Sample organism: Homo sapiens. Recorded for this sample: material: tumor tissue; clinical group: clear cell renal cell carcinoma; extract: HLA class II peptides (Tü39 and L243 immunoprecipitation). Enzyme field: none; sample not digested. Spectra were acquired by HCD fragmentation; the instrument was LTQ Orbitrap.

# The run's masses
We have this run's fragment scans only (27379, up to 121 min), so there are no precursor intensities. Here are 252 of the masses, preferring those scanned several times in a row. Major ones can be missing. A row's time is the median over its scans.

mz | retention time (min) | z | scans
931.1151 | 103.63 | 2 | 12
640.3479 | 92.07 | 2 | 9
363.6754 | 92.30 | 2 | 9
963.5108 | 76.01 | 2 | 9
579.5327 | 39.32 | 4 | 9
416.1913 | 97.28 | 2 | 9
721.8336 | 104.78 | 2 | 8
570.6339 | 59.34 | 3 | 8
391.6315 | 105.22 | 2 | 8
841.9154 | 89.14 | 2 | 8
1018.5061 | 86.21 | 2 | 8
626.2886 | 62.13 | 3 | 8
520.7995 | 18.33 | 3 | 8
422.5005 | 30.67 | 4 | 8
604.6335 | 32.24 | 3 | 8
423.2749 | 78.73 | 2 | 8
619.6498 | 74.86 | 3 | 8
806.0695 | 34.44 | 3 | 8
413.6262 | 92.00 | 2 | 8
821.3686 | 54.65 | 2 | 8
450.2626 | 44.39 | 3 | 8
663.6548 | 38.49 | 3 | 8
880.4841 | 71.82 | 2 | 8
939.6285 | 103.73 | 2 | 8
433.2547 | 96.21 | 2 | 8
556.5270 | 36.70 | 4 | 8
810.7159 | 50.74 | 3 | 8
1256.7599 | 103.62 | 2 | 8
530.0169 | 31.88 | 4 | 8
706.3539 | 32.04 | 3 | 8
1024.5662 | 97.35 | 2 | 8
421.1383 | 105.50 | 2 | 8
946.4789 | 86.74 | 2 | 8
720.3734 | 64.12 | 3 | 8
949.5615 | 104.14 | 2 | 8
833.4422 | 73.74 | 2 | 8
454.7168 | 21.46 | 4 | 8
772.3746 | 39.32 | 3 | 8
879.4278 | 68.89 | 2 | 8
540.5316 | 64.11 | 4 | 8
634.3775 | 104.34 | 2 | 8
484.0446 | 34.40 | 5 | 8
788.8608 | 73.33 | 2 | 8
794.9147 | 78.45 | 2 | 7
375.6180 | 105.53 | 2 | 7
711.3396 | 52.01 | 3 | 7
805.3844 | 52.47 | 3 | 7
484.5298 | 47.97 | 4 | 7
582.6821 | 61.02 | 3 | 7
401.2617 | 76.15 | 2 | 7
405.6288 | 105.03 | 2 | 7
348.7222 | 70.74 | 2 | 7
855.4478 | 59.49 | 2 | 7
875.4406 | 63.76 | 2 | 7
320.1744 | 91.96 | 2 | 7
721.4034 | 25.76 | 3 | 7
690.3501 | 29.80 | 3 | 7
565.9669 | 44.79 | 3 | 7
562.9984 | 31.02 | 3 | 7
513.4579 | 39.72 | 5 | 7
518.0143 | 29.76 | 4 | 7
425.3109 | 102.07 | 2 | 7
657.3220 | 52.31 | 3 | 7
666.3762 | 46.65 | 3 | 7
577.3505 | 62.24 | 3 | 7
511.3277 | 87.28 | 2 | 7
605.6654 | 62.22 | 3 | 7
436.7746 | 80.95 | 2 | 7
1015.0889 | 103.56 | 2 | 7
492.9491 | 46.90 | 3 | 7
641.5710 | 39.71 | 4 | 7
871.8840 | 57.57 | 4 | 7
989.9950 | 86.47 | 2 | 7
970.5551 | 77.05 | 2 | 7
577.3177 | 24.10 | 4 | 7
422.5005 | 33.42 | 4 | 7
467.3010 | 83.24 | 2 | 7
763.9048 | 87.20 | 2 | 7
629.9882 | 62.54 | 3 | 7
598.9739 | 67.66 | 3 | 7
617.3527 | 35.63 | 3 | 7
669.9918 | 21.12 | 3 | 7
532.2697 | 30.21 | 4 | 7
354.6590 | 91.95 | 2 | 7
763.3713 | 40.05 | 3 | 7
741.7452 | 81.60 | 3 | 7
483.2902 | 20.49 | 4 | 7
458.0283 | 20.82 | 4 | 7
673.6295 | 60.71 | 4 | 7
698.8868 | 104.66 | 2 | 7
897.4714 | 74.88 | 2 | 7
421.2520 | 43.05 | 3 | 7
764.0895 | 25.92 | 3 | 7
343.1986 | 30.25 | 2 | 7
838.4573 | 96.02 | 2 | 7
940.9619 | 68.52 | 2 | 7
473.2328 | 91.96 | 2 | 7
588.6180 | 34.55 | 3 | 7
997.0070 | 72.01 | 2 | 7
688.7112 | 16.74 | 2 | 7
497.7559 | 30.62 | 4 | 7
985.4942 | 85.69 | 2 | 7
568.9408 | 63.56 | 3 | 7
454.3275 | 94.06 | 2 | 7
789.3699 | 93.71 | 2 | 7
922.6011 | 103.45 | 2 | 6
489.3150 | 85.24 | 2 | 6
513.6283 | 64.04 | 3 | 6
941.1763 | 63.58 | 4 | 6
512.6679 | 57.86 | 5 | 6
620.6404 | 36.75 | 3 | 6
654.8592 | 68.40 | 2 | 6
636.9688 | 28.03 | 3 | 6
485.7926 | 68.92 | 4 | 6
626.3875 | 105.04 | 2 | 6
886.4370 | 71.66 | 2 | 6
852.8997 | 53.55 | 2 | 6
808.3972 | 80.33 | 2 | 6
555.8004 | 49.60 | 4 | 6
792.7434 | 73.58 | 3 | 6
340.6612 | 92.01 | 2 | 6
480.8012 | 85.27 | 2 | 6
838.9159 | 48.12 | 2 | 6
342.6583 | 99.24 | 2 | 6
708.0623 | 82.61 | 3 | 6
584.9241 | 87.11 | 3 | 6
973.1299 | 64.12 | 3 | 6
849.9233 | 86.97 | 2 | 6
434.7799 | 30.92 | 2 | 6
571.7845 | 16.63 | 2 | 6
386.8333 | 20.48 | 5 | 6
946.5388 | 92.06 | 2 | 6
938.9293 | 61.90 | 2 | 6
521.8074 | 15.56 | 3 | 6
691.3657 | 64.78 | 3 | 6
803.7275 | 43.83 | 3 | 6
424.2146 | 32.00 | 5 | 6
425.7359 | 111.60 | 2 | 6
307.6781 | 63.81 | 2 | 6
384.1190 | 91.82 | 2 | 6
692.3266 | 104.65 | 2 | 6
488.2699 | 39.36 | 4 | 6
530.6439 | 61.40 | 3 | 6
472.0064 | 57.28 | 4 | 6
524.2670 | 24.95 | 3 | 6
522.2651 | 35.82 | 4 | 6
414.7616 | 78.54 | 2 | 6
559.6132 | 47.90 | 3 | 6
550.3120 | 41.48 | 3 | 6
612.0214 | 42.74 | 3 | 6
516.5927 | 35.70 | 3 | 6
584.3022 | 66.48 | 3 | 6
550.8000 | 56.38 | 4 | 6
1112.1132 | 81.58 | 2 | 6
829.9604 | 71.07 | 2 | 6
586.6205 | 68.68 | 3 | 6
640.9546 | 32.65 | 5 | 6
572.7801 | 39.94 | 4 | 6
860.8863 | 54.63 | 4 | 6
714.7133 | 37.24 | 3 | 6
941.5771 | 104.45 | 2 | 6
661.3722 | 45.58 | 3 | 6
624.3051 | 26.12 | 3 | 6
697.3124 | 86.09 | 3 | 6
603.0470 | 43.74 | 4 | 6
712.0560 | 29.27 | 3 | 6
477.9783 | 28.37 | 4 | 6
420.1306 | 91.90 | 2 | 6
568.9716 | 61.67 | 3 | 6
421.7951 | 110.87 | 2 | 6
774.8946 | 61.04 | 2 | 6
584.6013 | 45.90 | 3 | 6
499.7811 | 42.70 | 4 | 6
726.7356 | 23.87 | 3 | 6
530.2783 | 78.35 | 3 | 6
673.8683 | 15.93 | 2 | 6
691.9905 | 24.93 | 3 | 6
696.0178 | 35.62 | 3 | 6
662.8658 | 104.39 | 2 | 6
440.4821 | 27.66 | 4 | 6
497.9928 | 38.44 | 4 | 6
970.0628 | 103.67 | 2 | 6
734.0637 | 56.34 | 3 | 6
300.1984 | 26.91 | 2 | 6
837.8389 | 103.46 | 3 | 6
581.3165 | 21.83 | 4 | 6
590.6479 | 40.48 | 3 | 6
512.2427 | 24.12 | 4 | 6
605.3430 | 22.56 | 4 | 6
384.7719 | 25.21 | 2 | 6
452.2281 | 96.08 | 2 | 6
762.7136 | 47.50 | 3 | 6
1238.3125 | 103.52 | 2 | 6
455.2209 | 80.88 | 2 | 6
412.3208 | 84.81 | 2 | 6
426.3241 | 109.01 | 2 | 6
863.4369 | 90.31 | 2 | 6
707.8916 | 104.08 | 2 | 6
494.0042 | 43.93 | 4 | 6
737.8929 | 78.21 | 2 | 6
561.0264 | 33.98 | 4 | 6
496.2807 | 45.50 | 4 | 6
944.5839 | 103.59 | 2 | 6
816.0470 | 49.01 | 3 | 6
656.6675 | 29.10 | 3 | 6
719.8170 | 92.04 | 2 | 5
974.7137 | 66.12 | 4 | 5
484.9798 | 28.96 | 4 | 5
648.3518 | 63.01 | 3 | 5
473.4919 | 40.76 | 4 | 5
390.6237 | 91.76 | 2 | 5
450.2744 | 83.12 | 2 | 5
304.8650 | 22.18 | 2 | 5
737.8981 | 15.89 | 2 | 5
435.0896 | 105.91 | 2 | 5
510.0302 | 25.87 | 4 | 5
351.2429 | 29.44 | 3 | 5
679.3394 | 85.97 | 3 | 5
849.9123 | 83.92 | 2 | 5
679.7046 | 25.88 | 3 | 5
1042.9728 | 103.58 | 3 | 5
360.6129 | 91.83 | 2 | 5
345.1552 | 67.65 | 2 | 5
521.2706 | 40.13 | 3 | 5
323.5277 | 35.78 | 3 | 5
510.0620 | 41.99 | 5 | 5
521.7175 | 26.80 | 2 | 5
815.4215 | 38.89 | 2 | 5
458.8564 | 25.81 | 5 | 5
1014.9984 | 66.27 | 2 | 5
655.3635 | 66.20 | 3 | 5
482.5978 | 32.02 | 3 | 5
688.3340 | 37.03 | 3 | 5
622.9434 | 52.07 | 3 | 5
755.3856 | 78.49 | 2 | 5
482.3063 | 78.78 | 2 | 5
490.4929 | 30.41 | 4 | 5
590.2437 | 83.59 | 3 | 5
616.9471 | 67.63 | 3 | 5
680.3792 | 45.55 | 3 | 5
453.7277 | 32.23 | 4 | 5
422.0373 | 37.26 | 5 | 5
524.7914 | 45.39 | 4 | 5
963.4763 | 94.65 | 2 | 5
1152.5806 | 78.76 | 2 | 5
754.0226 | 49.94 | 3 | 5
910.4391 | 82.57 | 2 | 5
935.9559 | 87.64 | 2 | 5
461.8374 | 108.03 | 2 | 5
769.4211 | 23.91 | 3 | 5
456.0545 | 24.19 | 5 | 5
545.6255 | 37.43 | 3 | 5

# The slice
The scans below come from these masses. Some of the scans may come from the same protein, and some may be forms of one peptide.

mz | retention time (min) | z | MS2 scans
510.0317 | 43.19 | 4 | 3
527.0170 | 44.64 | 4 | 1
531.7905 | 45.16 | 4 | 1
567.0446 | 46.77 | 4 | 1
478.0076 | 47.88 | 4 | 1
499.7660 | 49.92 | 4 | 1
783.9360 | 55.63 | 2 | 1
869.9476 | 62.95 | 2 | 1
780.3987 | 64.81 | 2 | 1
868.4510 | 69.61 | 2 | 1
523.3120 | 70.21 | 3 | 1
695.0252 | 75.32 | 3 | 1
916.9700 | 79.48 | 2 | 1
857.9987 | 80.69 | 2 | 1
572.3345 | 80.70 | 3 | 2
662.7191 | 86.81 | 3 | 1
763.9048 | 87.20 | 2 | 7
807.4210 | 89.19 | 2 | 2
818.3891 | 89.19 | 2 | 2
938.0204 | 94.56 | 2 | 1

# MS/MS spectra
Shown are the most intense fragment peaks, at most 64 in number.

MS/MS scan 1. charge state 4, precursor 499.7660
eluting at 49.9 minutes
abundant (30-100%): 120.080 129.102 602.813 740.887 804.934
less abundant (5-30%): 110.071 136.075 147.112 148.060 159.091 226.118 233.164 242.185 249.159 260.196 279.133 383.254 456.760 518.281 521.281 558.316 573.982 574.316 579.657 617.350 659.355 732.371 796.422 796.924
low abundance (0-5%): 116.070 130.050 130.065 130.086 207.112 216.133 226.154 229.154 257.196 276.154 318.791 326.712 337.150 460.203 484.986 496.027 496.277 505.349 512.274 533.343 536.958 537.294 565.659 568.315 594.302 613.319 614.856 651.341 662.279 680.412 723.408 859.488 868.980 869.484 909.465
Sequences that fit:
1. SKEDAMKAYINKVEELK	90%
Ion assignments:
129.102	y1-H2O
130.086	y1-NH3
136.075	Imm-Y
147.112	y1
216.133	b2
242.185	y2-H2O
260.196	y2
460.203	b4
518.281	y4
568.315	y9++
594.302	y15+++
617.350	y5
662.279	b6
859.488	y7

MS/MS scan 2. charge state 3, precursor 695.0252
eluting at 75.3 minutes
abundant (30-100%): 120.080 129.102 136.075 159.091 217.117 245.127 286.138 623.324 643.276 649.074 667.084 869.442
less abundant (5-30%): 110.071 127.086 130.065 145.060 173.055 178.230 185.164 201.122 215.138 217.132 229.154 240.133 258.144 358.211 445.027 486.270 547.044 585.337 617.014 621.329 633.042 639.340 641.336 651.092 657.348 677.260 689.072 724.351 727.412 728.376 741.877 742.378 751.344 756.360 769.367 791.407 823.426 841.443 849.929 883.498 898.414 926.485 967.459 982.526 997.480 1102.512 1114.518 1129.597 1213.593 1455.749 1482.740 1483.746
Sequences that fit:
1. DGIVPFLQVFGHGKANGEPT	90%
Ion assignments:
110.071	Imm-H
120.080	Imm-F
145.060	a2
173.055	b2
217.117	y2
258.144	a3
286.138	b3
358.211	int(PFL)
486.270	int(PFLQ)
585.337	int(PFLQV)
849.929	y16++
967.459	y10
1114.518	y11
1213.593	y12

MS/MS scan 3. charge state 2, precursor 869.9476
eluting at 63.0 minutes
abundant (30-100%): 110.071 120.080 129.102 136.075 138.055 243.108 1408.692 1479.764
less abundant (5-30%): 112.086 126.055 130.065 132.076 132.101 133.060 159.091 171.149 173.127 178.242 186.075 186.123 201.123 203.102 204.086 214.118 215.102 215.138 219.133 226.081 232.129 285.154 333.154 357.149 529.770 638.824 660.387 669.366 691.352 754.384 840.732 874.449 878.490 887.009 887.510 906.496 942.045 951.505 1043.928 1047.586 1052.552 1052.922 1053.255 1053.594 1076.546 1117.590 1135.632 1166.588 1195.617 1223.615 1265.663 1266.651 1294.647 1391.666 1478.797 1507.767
Sequences that fit:
1. NQNTFLRTTFANVVN	99%
Ion assignments:
112.086	Imm-R-NH3
120.080	Imm-F
133.060	y1
214.118	y2-H2O
215.102	y2-NH3
226.081	b2-NH3
232.129	y2
243.108	b2
285.154	int(ANV)
333.154	int(FAN)
357.149	b3
529.770	b9-H2O++
638.824	b11-H2O++
754.384	b13++
874.449	b7
1076.546	b9
1117.590	y10-NH3
1195.617	a10
1223.615	b10
1266.651	a11
1294.647	b11
1391.666	b12-NH3
1408.692	b12
1479.764	y13-NH3
1507.767	b13

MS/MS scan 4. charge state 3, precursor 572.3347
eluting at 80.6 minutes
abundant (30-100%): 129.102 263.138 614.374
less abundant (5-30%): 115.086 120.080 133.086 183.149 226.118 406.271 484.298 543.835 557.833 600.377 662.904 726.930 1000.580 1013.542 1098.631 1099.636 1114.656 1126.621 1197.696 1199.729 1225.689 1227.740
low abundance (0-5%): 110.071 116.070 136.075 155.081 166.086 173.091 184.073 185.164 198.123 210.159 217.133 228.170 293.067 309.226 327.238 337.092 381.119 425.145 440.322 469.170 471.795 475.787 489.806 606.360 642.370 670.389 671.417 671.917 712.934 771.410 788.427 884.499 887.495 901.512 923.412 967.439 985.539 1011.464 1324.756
Sequences that fit:
1. KVVLELERFLPQPF	99%
Ion assignments:
120.080	Imm-F
166.086	y1
198.123	int(PQ-CO)
210.159	b2-H2O
226.118	int(PQ)
228.170	b2
263.138	y2
309.226	b3-H2O
327.238	b3
440.322	b4
475.787	b8-NH3++
484.298	b8++
557.833	b9++
614.374	b10++
662.904	b11++
726.930	b12++
1114.656	b9
1227.740	b10

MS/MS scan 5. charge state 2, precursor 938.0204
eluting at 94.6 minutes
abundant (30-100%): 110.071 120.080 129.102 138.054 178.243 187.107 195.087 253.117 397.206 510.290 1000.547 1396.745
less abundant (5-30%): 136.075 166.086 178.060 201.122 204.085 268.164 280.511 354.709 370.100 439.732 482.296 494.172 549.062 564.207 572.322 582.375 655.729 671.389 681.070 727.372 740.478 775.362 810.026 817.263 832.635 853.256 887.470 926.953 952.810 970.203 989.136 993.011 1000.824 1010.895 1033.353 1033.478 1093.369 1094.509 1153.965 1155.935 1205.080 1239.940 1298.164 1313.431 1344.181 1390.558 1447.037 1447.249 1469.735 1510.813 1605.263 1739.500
Sequences that fit:
1. MKGIAAVTDIPLGEIISF	90%
Ion assignments:
120.080	Imm-F
166.086	y1
253.117	y2
268.164	int(PLG)
397.206	int(PLGE)
510.290	int(PLGEI)
572.322	b6
671.389	b7
887.470	b9
1000.547	b10
1396.745	b14

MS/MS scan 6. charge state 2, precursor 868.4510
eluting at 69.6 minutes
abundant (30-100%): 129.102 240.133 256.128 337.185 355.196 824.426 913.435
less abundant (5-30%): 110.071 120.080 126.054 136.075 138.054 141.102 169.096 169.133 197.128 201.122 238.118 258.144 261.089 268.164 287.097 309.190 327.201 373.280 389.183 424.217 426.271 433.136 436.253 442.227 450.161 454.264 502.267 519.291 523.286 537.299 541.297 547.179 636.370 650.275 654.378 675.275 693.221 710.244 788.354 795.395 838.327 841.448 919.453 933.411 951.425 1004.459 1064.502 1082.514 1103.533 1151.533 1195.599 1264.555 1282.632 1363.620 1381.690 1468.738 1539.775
Sequences that fit:
1. VPASVSIYNGDMEKIL	99%
Ion assignments:
136.075	Imm-Y
169.133	a2
197.128	b2
238.118	int(PAS-H2O)
240.133	int(ASV-H2O)
256.128	int(PAS)
258.144	int(ASV)
268.164	b3
287.097	int(NGD)
327.201	a4
337.185	b4-H2O
355.196	b4
373.280	y3
389.183	int(MEK)
426.271	a5
433.136	int(GDME)
436.253	b5-H2O
442.227	int(PASVS)
450.161	int(YNGD)
454.264	b5
502.267	int(MEKI)
523.286	b6-H2O
541.297	b6
636.370	b7-H2O
654.378	b7
919.453	y8
1064.502	y9-H2O
1082.514	y9
1103.533	b11
1195.599	y10
1282.632	y11
1363.620	b13
1381.690	y12
1468.738	y13
1539.775	y14

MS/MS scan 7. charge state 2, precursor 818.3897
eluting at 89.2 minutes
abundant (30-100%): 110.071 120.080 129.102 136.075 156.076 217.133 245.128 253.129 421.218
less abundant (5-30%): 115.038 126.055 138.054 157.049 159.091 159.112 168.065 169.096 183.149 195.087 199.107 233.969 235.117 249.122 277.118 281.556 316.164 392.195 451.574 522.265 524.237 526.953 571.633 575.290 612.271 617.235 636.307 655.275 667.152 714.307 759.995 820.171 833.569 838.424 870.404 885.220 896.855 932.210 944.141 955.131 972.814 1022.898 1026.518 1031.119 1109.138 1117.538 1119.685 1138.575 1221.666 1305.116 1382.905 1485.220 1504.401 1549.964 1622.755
Sequences that fit:
1. FEPFFMMIATPAPH	90%
Ion assignments:
110.071	Imm-H
120.080	Imm-F
156.076	y1
235.117	y2-H2O
249.122	a2
253.129	y2
277.118	b2
392.195	int(PFF)
421.218	y4
522.265	y5
575.290	y6-H2O

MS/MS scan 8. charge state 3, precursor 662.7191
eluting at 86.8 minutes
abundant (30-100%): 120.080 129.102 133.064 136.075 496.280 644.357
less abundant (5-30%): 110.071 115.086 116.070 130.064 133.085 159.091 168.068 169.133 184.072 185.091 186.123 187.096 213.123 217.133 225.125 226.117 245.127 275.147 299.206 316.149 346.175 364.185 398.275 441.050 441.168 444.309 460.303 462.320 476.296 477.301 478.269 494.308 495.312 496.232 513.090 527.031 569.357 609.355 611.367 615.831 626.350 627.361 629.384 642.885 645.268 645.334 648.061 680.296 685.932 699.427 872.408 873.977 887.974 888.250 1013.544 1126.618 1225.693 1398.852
Sequences that fit:
1. IGKVVLELERFLPQPFT	90%
Ion assignments:
120.080	Imm-F
299.206	b3
346.175	y3-H2O
364.185	y3
398.275	b4
569.357	b10++
615.831	y10-NH3++
642.885	b11++
699.427	b12++

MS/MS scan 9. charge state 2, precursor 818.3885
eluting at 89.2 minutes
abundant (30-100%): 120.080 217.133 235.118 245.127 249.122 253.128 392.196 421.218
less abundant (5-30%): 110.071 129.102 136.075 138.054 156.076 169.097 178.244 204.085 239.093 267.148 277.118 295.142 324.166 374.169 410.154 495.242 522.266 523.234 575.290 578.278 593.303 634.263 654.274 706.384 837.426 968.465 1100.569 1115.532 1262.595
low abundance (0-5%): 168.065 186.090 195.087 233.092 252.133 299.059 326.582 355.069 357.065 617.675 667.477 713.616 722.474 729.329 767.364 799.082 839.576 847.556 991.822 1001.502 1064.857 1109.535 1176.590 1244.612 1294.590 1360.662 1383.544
The same precursor as scan 7 and at about the same time. Shared peaks include that scan's b2, y1, y2, y4 and y5.
Sequences that fit:
1. FEPFFMMIATPAPH	99%
Ion assignments:
110.071	Imm-H
120.080	Imm-F
156.076	y1
169.097	int(PA)
217.133	int(PF-CO)
235.118	y2-H2O
245.127	int(PF)
249.122	a2
253.128	y2
267.148	int(FF-CO)
277.118	b2
295.142	int(FF)
324.166	y3
374.169	b3
392.196	int(PFF)
410.154	int(FMM)
421.218	y4
522.266	y5
523.234	int(PFFM)
575.290	y6-H2O
593.303	y6
654.274	int(PFFMM)
706.384	y7
837.426	y8
968.465	y9
1115.532	y10
1262.595	y11
1294.590	b11-H2O

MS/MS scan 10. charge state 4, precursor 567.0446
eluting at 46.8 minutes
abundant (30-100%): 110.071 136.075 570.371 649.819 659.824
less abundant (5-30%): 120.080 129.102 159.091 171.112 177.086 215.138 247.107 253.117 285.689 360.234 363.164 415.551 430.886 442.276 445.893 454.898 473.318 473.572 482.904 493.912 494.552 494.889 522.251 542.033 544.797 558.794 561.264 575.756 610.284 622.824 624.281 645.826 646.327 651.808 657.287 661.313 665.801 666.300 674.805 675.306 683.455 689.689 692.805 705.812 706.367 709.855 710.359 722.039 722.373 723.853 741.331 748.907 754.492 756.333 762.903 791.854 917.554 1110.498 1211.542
Sequences that fit:
1. TPYRQWYESHYALPLGRK	99%
Ion assignments:
110.071	Imm-H
129.102	y1-H2O
136.075	Imm-Y
159.091	Imm-W
171.112	a2
285.689	y5++
360.234	y3
473.318	y4
570.371	y5
646.327	b5
665.801	b10-H2O++
666.300	b10-H2O++ isotope
674.805	b10++
675.306	b10++ isotope
683.455	y6
689.689	y16+++
722.039	y17+++
722.373	y17+++ isotope
754.492	y7
756.333	b11++
791.854	b12++
917.554	y8
1211.542	b9

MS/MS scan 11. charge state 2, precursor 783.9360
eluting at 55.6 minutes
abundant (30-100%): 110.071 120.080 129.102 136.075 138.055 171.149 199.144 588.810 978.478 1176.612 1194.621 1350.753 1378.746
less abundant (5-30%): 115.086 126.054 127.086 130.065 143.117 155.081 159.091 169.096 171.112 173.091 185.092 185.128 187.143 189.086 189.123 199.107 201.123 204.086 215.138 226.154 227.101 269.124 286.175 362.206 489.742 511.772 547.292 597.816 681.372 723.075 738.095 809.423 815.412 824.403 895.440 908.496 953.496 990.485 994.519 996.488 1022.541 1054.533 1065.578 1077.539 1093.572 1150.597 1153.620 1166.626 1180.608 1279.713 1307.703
Sequences that fit:
1. VVYYRVQNATLAVA	99%
Ion assignments:
136.075	Imm-Y
155.081	int(AT-H2O)
171.112	y2-H2O
171.149	a2
173.091	int(AT)
185.128	int(LA)
187.143	int(TL-CO)
189.123	y2
199.144	b2
215.138	int(TL)
286.175	int(ATL)
362.206	b3
511.772	b8++
547.292	b9++
588.810	b10-H2O++
597.816	b10++
681.372	b5
908.496	b7
1022.541	b8
1065.578	a9
1093.572	b9
1166.626	a10
1176.612	b10-H2O
1194.621	b10
1279.713	a11
1307.703	b11
1350.753	a12
1378.746	b12

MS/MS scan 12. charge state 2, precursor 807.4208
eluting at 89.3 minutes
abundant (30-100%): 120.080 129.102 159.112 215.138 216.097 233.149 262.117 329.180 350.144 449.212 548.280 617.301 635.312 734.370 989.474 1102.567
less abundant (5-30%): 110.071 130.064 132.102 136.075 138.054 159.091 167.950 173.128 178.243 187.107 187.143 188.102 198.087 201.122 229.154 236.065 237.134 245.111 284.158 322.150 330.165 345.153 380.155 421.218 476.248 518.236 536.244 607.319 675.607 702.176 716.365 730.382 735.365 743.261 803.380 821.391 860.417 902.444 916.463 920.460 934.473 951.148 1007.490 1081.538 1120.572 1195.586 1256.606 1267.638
Sequences that fit:
1. SVPDHVVWSLFNTL	99%
Ion assignments:
110.071	Imm-H
120.080	Imm-F
132.102	y1
159.091	Imm-W
159.112	a2
173.128	int(SL-CO)
187.107	b2
188.102	int(NT-CO)
198.087	int(NT-H2O)
201.122	int(SL)
215.138	y2-H2O
216.097	int(NT)
233.149	y2
237.134	int(HV)
262.117	int(FN)
284.158	b3
329.180	y3-H2O
330.165	y3-NH3
350.144	int(PDH)
449.212	int(VPDH)
476.248	y4-H2O
518.236	b5-H2O
536.244	b5
548.280	int(PDHVV)
607.319	a6
617.301	b6-H2O
635.312	b6
716.365	b7-H2O
902.444	b8-H2O
920.460	b8
989.474	b9-H2O
1007.490	b9
1102.567	b10-H2O
1120.572	b10
1267.638	b11

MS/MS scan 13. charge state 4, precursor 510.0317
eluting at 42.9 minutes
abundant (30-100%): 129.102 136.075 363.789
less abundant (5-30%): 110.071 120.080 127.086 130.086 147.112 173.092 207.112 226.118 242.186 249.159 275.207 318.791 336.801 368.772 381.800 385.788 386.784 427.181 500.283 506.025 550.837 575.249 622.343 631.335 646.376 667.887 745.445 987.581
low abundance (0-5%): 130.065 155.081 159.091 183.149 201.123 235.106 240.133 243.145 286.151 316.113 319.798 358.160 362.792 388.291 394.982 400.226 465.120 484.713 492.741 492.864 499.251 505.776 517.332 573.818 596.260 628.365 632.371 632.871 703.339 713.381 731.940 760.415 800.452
Sequences that fit:
1. KEDAMKAYINKVEELKK	99%
Ion assignments:
129.102	y1-H2O
130.086	y1-NH3
136.075	Imm-Y
147.112	y1
240.133	b2-H2O
275.207	y2
316.113	int(EDA)
358.160	int(VEE)
388.291	y3
427.181	b4-NH3
505.776	precursor-NH3++++
506.025	precursor-NH3++++ isotope
517.332	y4
550.837	y9++
575.249	b5
628.365	y5-H2O
632.371	y10++
632.871	y10++ isotope
646.376	y5
667.887	y11++
703.339	b6
731.940	y12++
745.445	y6
987.581	y8

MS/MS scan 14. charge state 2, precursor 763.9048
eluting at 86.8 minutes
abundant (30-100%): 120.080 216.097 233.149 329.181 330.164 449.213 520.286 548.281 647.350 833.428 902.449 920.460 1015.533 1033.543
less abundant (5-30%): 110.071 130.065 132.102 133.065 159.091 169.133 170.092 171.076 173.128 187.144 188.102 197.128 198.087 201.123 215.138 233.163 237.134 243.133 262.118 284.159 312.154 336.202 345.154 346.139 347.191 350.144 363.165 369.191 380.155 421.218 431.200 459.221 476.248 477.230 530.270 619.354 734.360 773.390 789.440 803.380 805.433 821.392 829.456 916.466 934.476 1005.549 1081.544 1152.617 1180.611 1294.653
Relative to scan 12, this peptide measures about 87.03 Da lighter. Recurring here: scan 12's y1 and y2. Moved by the same mass: that scan's b3 to 197.128 (b2 here), b5 to 449.213 (b4 here), b6 to 548.281 (b5 here), b8 to 833.428 (b7 here), b9 to 920.460 (b8 here).
Sequences that fit:
1. VPDHVVWSLFNTL	99%
Ion assignments:
110.071	Imm-H
120.080	Imm-F
132.102	y1
159.091	Imm-W
169.133	a2
173.128	int(SL-CO)
188.102	int(NT-CO)
197.128	b2
198.087	int(NT-H2O)
201.123	int(SL)
215.138	y2-H2O
216.097	int(NT)
233.149	y2
237.134	int(HV)
262.118	int(FN)
284.159	a3
312.154	b3
329.181	y3-H2O
330.164	y3-NH3
336.202	int(HVV)
345.154	int(FNT-H2O)
347.191	y3
350.144	int(PDH)
363.165	int(FNT)
421.218	a4
431.200	b4-H2O
449.213	b4
476.248	y4-H2O
477.230	y4-NH3
520.286	a5
530.270	b5-H2O
548.281	b5
619.354	a6
647.350	b6
734.360	int(PDHVVW)
805.433	a7
833.428	b7
902.449	b8-H2O
920.460	b8
1005.549	a9
1015.533	b9-H2O
1033.543	b9
1152.617	a10
1180.611	b10
1294.653	b11

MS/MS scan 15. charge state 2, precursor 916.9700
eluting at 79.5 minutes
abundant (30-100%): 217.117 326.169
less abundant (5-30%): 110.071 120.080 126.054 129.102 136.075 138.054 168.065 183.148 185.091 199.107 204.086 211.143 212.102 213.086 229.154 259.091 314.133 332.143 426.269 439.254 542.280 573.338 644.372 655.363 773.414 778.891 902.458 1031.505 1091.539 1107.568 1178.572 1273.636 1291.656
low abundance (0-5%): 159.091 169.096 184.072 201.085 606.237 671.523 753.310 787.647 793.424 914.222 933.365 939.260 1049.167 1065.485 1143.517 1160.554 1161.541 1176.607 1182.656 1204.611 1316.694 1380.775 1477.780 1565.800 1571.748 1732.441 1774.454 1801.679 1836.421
Sequences that fit:
1. SPKLFAEEEFLPLDPT	99%
Ion assignments:
120.080	Imm-F
183.148	int(LP-CO)
185.091	b2
199.107	y2-H2O
201.085	int(AE)
211.143	int(LP)
213.086	int(DP)
217.117	y2
259.091	int(EE)
314.133	y3-H2O
326.169	int(PLD)
332.143	y3
426.269	b4
439.254	int(LPLD)
542.280	y5
573.338	b5
644.372	b6
655.363	y6
773.414	b7
902.458	b8
1031.505	b9
1160.554	b10-H2O
1161.541	b10-NH3
1178.572	b10
1273.636	b11-H2O
1291.656	b11

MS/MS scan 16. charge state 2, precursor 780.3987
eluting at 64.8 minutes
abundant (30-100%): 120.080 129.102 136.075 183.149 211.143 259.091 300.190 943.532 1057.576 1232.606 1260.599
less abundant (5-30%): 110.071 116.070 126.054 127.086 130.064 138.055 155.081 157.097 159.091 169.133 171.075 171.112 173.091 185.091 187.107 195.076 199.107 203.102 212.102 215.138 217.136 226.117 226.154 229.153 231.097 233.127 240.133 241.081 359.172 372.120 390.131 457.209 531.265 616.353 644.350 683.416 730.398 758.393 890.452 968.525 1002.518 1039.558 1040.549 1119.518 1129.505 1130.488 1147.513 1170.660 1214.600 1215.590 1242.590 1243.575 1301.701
Sequences that fit:
1. EEMINPYRNLPLA	99%
Ion assignments:
136.075	Imm-Y
183.149	int(LP-CO)
211.143	int(LP)
212.102	int(NP)
231.097	a2
241.081	b2-H2O
259.091	b2
300.190	y3
359.172	int(MIN)
372.120	b3-H2O
390.131	b3
531.265	int(NPYR)
644.350	int(PYRNL)
683.416	y6
943.532	y8
1040.549	y9-NH3
1057.576	y9
1119.518	a9
1129.505	b9-H2O
1130.488	b9-NH3
1147.513	b9
1170.660	y10
1232.606	a10
1242.590	b10-H2O
1243.575	b10-NH3
1260.599	b10
1301.701	y11

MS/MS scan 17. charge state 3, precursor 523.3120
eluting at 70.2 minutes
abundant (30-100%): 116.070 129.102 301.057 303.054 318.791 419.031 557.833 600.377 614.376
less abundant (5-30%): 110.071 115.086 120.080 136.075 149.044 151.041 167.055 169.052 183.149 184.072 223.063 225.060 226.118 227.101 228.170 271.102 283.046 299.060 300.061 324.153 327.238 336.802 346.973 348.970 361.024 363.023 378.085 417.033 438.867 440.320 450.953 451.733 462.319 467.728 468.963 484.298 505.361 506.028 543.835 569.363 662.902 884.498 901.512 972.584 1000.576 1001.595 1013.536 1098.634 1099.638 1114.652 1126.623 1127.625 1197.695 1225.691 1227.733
Relative to scan 4, this peptide measures about 147.07 Da lighter. The peaks in common include that scan's b3, b4, b8++, b9, b9++, b10, b10++ and b11++. Moved by the same mass: scan 4's y2 to 116.070 (y1 here).
Sequences that fit:
1. KVVLELERFLPQP	99%
Ion assignments:
116.070	y1
120.080	Imm-F
226.118	y2-H2O
227.101	y2-NH3
228.170	b2
324.153	y3-NH3
327.238	b3
440.320	b4
484.298	b8++
557.833	b9++
569.363	b5
614.376	b10++
662.902	b11++
1114.652	b9
1227.733	b10

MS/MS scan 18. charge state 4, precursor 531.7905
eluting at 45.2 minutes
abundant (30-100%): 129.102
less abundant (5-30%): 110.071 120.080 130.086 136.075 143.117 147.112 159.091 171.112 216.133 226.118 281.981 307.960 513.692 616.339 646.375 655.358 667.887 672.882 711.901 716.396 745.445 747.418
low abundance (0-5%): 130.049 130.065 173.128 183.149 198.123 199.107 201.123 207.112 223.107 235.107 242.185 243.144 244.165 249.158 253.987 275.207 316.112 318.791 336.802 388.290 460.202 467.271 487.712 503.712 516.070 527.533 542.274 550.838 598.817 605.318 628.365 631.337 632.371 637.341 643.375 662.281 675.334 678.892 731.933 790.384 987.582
Relative to scan 13, this peptide measures about 87.04 Da heavier. Shared peaks include that scan's y3, y5, y6, y8, y9++, y10++, y11++ and y12++. Moved by the same mass: scan 13's b5 to 662.281 (b6 here), b6 to 790.384 (b7 here).
Sequences that fit:
1. SKEDAMKAYINKVEELKK	99%
Ion assignments:
129.102	y1-H2O
130.086	y1-NH3
136.075	Imm-Y
147.112	y1
198.123	b2-H2O
199.107	b2-NH3
216.133	b2
275.207	y2
316.112	int(EDA)
388.290	y3
460.202	b4
527.533	precursor-NH3++++
550.838	y9++
628.365	y5-H2O
632.371	y10++
646.375	y5
662.281	b6
667.887	y11++
731.933	y12++
745.445	y6
790.384	b7
987.582	y8

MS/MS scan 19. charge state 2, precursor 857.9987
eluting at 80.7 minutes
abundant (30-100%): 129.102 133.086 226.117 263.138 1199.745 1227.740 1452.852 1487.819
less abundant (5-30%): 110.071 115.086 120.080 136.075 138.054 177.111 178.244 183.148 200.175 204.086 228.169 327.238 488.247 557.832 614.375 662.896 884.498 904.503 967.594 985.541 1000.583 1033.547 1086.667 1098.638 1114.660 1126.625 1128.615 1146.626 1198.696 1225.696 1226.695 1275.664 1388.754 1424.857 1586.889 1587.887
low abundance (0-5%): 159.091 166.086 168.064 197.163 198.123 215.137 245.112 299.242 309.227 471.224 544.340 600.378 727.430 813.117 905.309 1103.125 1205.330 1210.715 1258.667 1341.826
The same neutral mass as scan 4, at another charge and at about the same time. Recurring here: scan 4's b3, b9, b9++, b10, b10++, b11++, y1 and y2.
Sequences that fit:
1. KVVLELERFLPQPF	99%
Ion assignments:
120.080	Imm-F
166.086	y1
198.123	int(PQ-CO)
200.175	a2
226.117	int(PQ)
228.169	b2
263.138	y2
299.242	a3
309.227	b3-H2O
327.238	b3
471.224	y4-NH3
488.247	y4
557.832	b9++
614.375	b10++
662.896	b11++
904.503	y7
967.594	b8
1033.547	y8
1086.667	a9
1114.660	b9
1128.615	y9-H2O
1146.626	y9
1199.745	a10
1210.715	b10-NH3
1227.740	b10
1275.664	y10
1388.754	y11
1424.857	a12
1452.852	b12
1487.819	y12
1586.889	y13
1587.887	y13 isotope

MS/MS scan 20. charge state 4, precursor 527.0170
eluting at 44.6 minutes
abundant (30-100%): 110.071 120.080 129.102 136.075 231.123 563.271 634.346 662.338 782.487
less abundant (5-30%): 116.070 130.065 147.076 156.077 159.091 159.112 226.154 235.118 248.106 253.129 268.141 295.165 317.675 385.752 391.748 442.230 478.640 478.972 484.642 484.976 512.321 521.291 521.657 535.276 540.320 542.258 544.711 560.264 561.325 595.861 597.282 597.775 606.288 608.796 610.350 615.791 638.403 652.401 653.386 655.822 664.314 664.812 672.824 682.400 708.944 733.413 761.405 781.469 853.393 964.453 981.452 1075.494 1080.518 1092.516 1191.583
Sequences that fit:
1. GRWYVVQTNYDRWKHP	90%
Ion assignments:
110.071	Imm-H
116.070	y1
136.075	Imm-Y
159.091	Imm-W
235.118	y2-H2O
253.129	y2
535.276	a4
563.271	b4
608.796	y9++
634.346	a5
662.338	b5
664.314	y10-NH3++
664.812	y10-NH3++ isotope
672.824	y10++
733.413	a6
761.405	b6

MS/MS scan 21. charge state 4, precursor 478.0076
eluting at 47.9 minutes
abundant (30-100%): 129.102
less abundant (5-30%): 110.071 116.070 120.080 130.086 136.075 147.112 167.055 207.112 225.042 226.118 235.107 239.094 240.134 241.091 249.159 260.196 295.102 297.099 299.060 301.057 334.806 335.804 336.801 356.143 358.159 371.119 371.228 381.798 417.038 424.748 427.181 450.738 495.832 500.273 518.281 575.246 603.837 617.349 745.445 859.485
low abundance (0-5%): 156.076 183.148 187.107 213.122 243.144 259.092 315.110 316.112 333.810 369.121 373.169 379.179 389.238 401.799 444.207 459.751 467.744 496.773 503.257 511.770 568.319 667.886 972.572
Relative to scan 1, the neutral mass is about 87.03 Da lighter. The peaks in common include scan 1's y1, y2, y4, y5, y7 and y9++. Shifted by that mass: scan 1's b4 to 373.169 (b3 here), b6 to 575.246 (b5 here).
Sequences that fit:
1. KEDAMKAYINKVEELK	99%
Ion assignments:
129.102	y1-H2O
130.086	y1-NH3
136.075	Imm-Y
147.112	y1
240.134	b2-H2O
260.196	y2
316.112	int(EDA)
356.143	b3-NH3
358.159	int(VEE)
371.228	y3-H2O
373.169	b3
379.179	b7-NH3++
389.238	y3
427.181	b4-NH3
444.207	b4
500.273	y4-H2O
518.281	y4
568.319	y9++
575.246	b5
603.837	y10++
617.349	y5
667.886	y11++
745.445	y6
859.485	y7
972.572	y8

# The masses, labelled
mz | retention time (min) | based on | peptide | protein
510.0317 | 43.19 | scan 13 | KEDAMKAYINKVEELKK | DBI
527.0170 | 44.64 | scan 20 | GRWYVVQTNYDRWKHP | ASAH1
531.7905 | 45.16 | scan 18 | SKEDAMKAYINKVEELKK | DBI
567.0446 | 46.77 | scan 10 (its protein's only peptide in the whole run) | TPYRQWYESHYALPLGRK | RPS8 (rests on one peptide)
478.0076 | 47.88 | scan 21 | KEDAMKAYINKVEELK | DBI
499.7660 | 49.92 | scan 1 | SKEDAMKAYINKVEELK | DBI
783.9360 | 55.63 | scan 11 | VVYYRVQNATLAVA | STOM
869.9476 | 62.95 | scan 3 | NQNTFLRTTFANVVN | RNASE3
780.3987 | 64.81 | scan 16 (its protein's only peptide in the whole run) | EEMINPYRNLPLA | SLC7A5 (rests on one peptide)
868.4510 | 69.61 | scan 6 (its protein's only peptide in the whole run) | VPASVSIYNGDMEKIL | BNIP3 (rests on one peptide)
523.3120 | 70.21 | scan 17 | KVVLELERFLPQP | NAAA
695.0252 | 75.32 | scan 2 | DGIVPFLQVFGHGKANGEPT | SLC12A7 (or a close relative)
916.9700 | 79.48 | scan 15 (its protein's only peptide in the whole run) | SPKLFAEEEFLPLDPT | AOX1 (rests on one peptide)
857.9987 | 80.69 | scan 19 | KVVLELERFLPQPF | NAAA
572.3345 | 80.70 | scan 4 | KVVLELERFLPQPF | NAAA
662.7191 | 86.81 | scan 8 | IGKVVLELERFLPQPFT | NAAA
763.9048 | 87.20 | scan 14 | VPDHVVWSLFNTL | IFITM2 (or a close relative)
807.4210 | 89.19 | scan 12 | SVPDHVVWSLFNTL | IFITM2 (or a close relative)
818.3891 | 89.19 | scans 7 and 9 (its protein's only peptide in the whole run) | FEPFFMMIATPAPH | GNS (rests on one peptide)
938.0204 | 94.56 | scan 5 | MKGIAAVTDIPLGEIISF | ASAH1

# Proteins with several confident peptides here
- Scans 1, 13, 18 and 21: 4 peptides of Acyl-CoA-binding protein (DBI, P07108). These scans cover residues 66-83 of its 87 residues.
- Scans 4, 8, 17 and 19: 3 peptides of N-acylethanolamine-hydrolyzing acid amidase (NAAA, Q02083). These scans cover residues 80-96 of its 359 residues.
- Scans 5 and 20: 2 peptides of Acid ceramidase (ASAH1, Q13510). These scans cover residues 116-133 and 312-327 of its 395 residues.
- Scans 12 and 14: 2 peptides of Interferon-induced transmembrane protein 2 (IFITM2, Q01629). These scans cover residues 52-65 of its 132 residues. Each could also come from a close relative.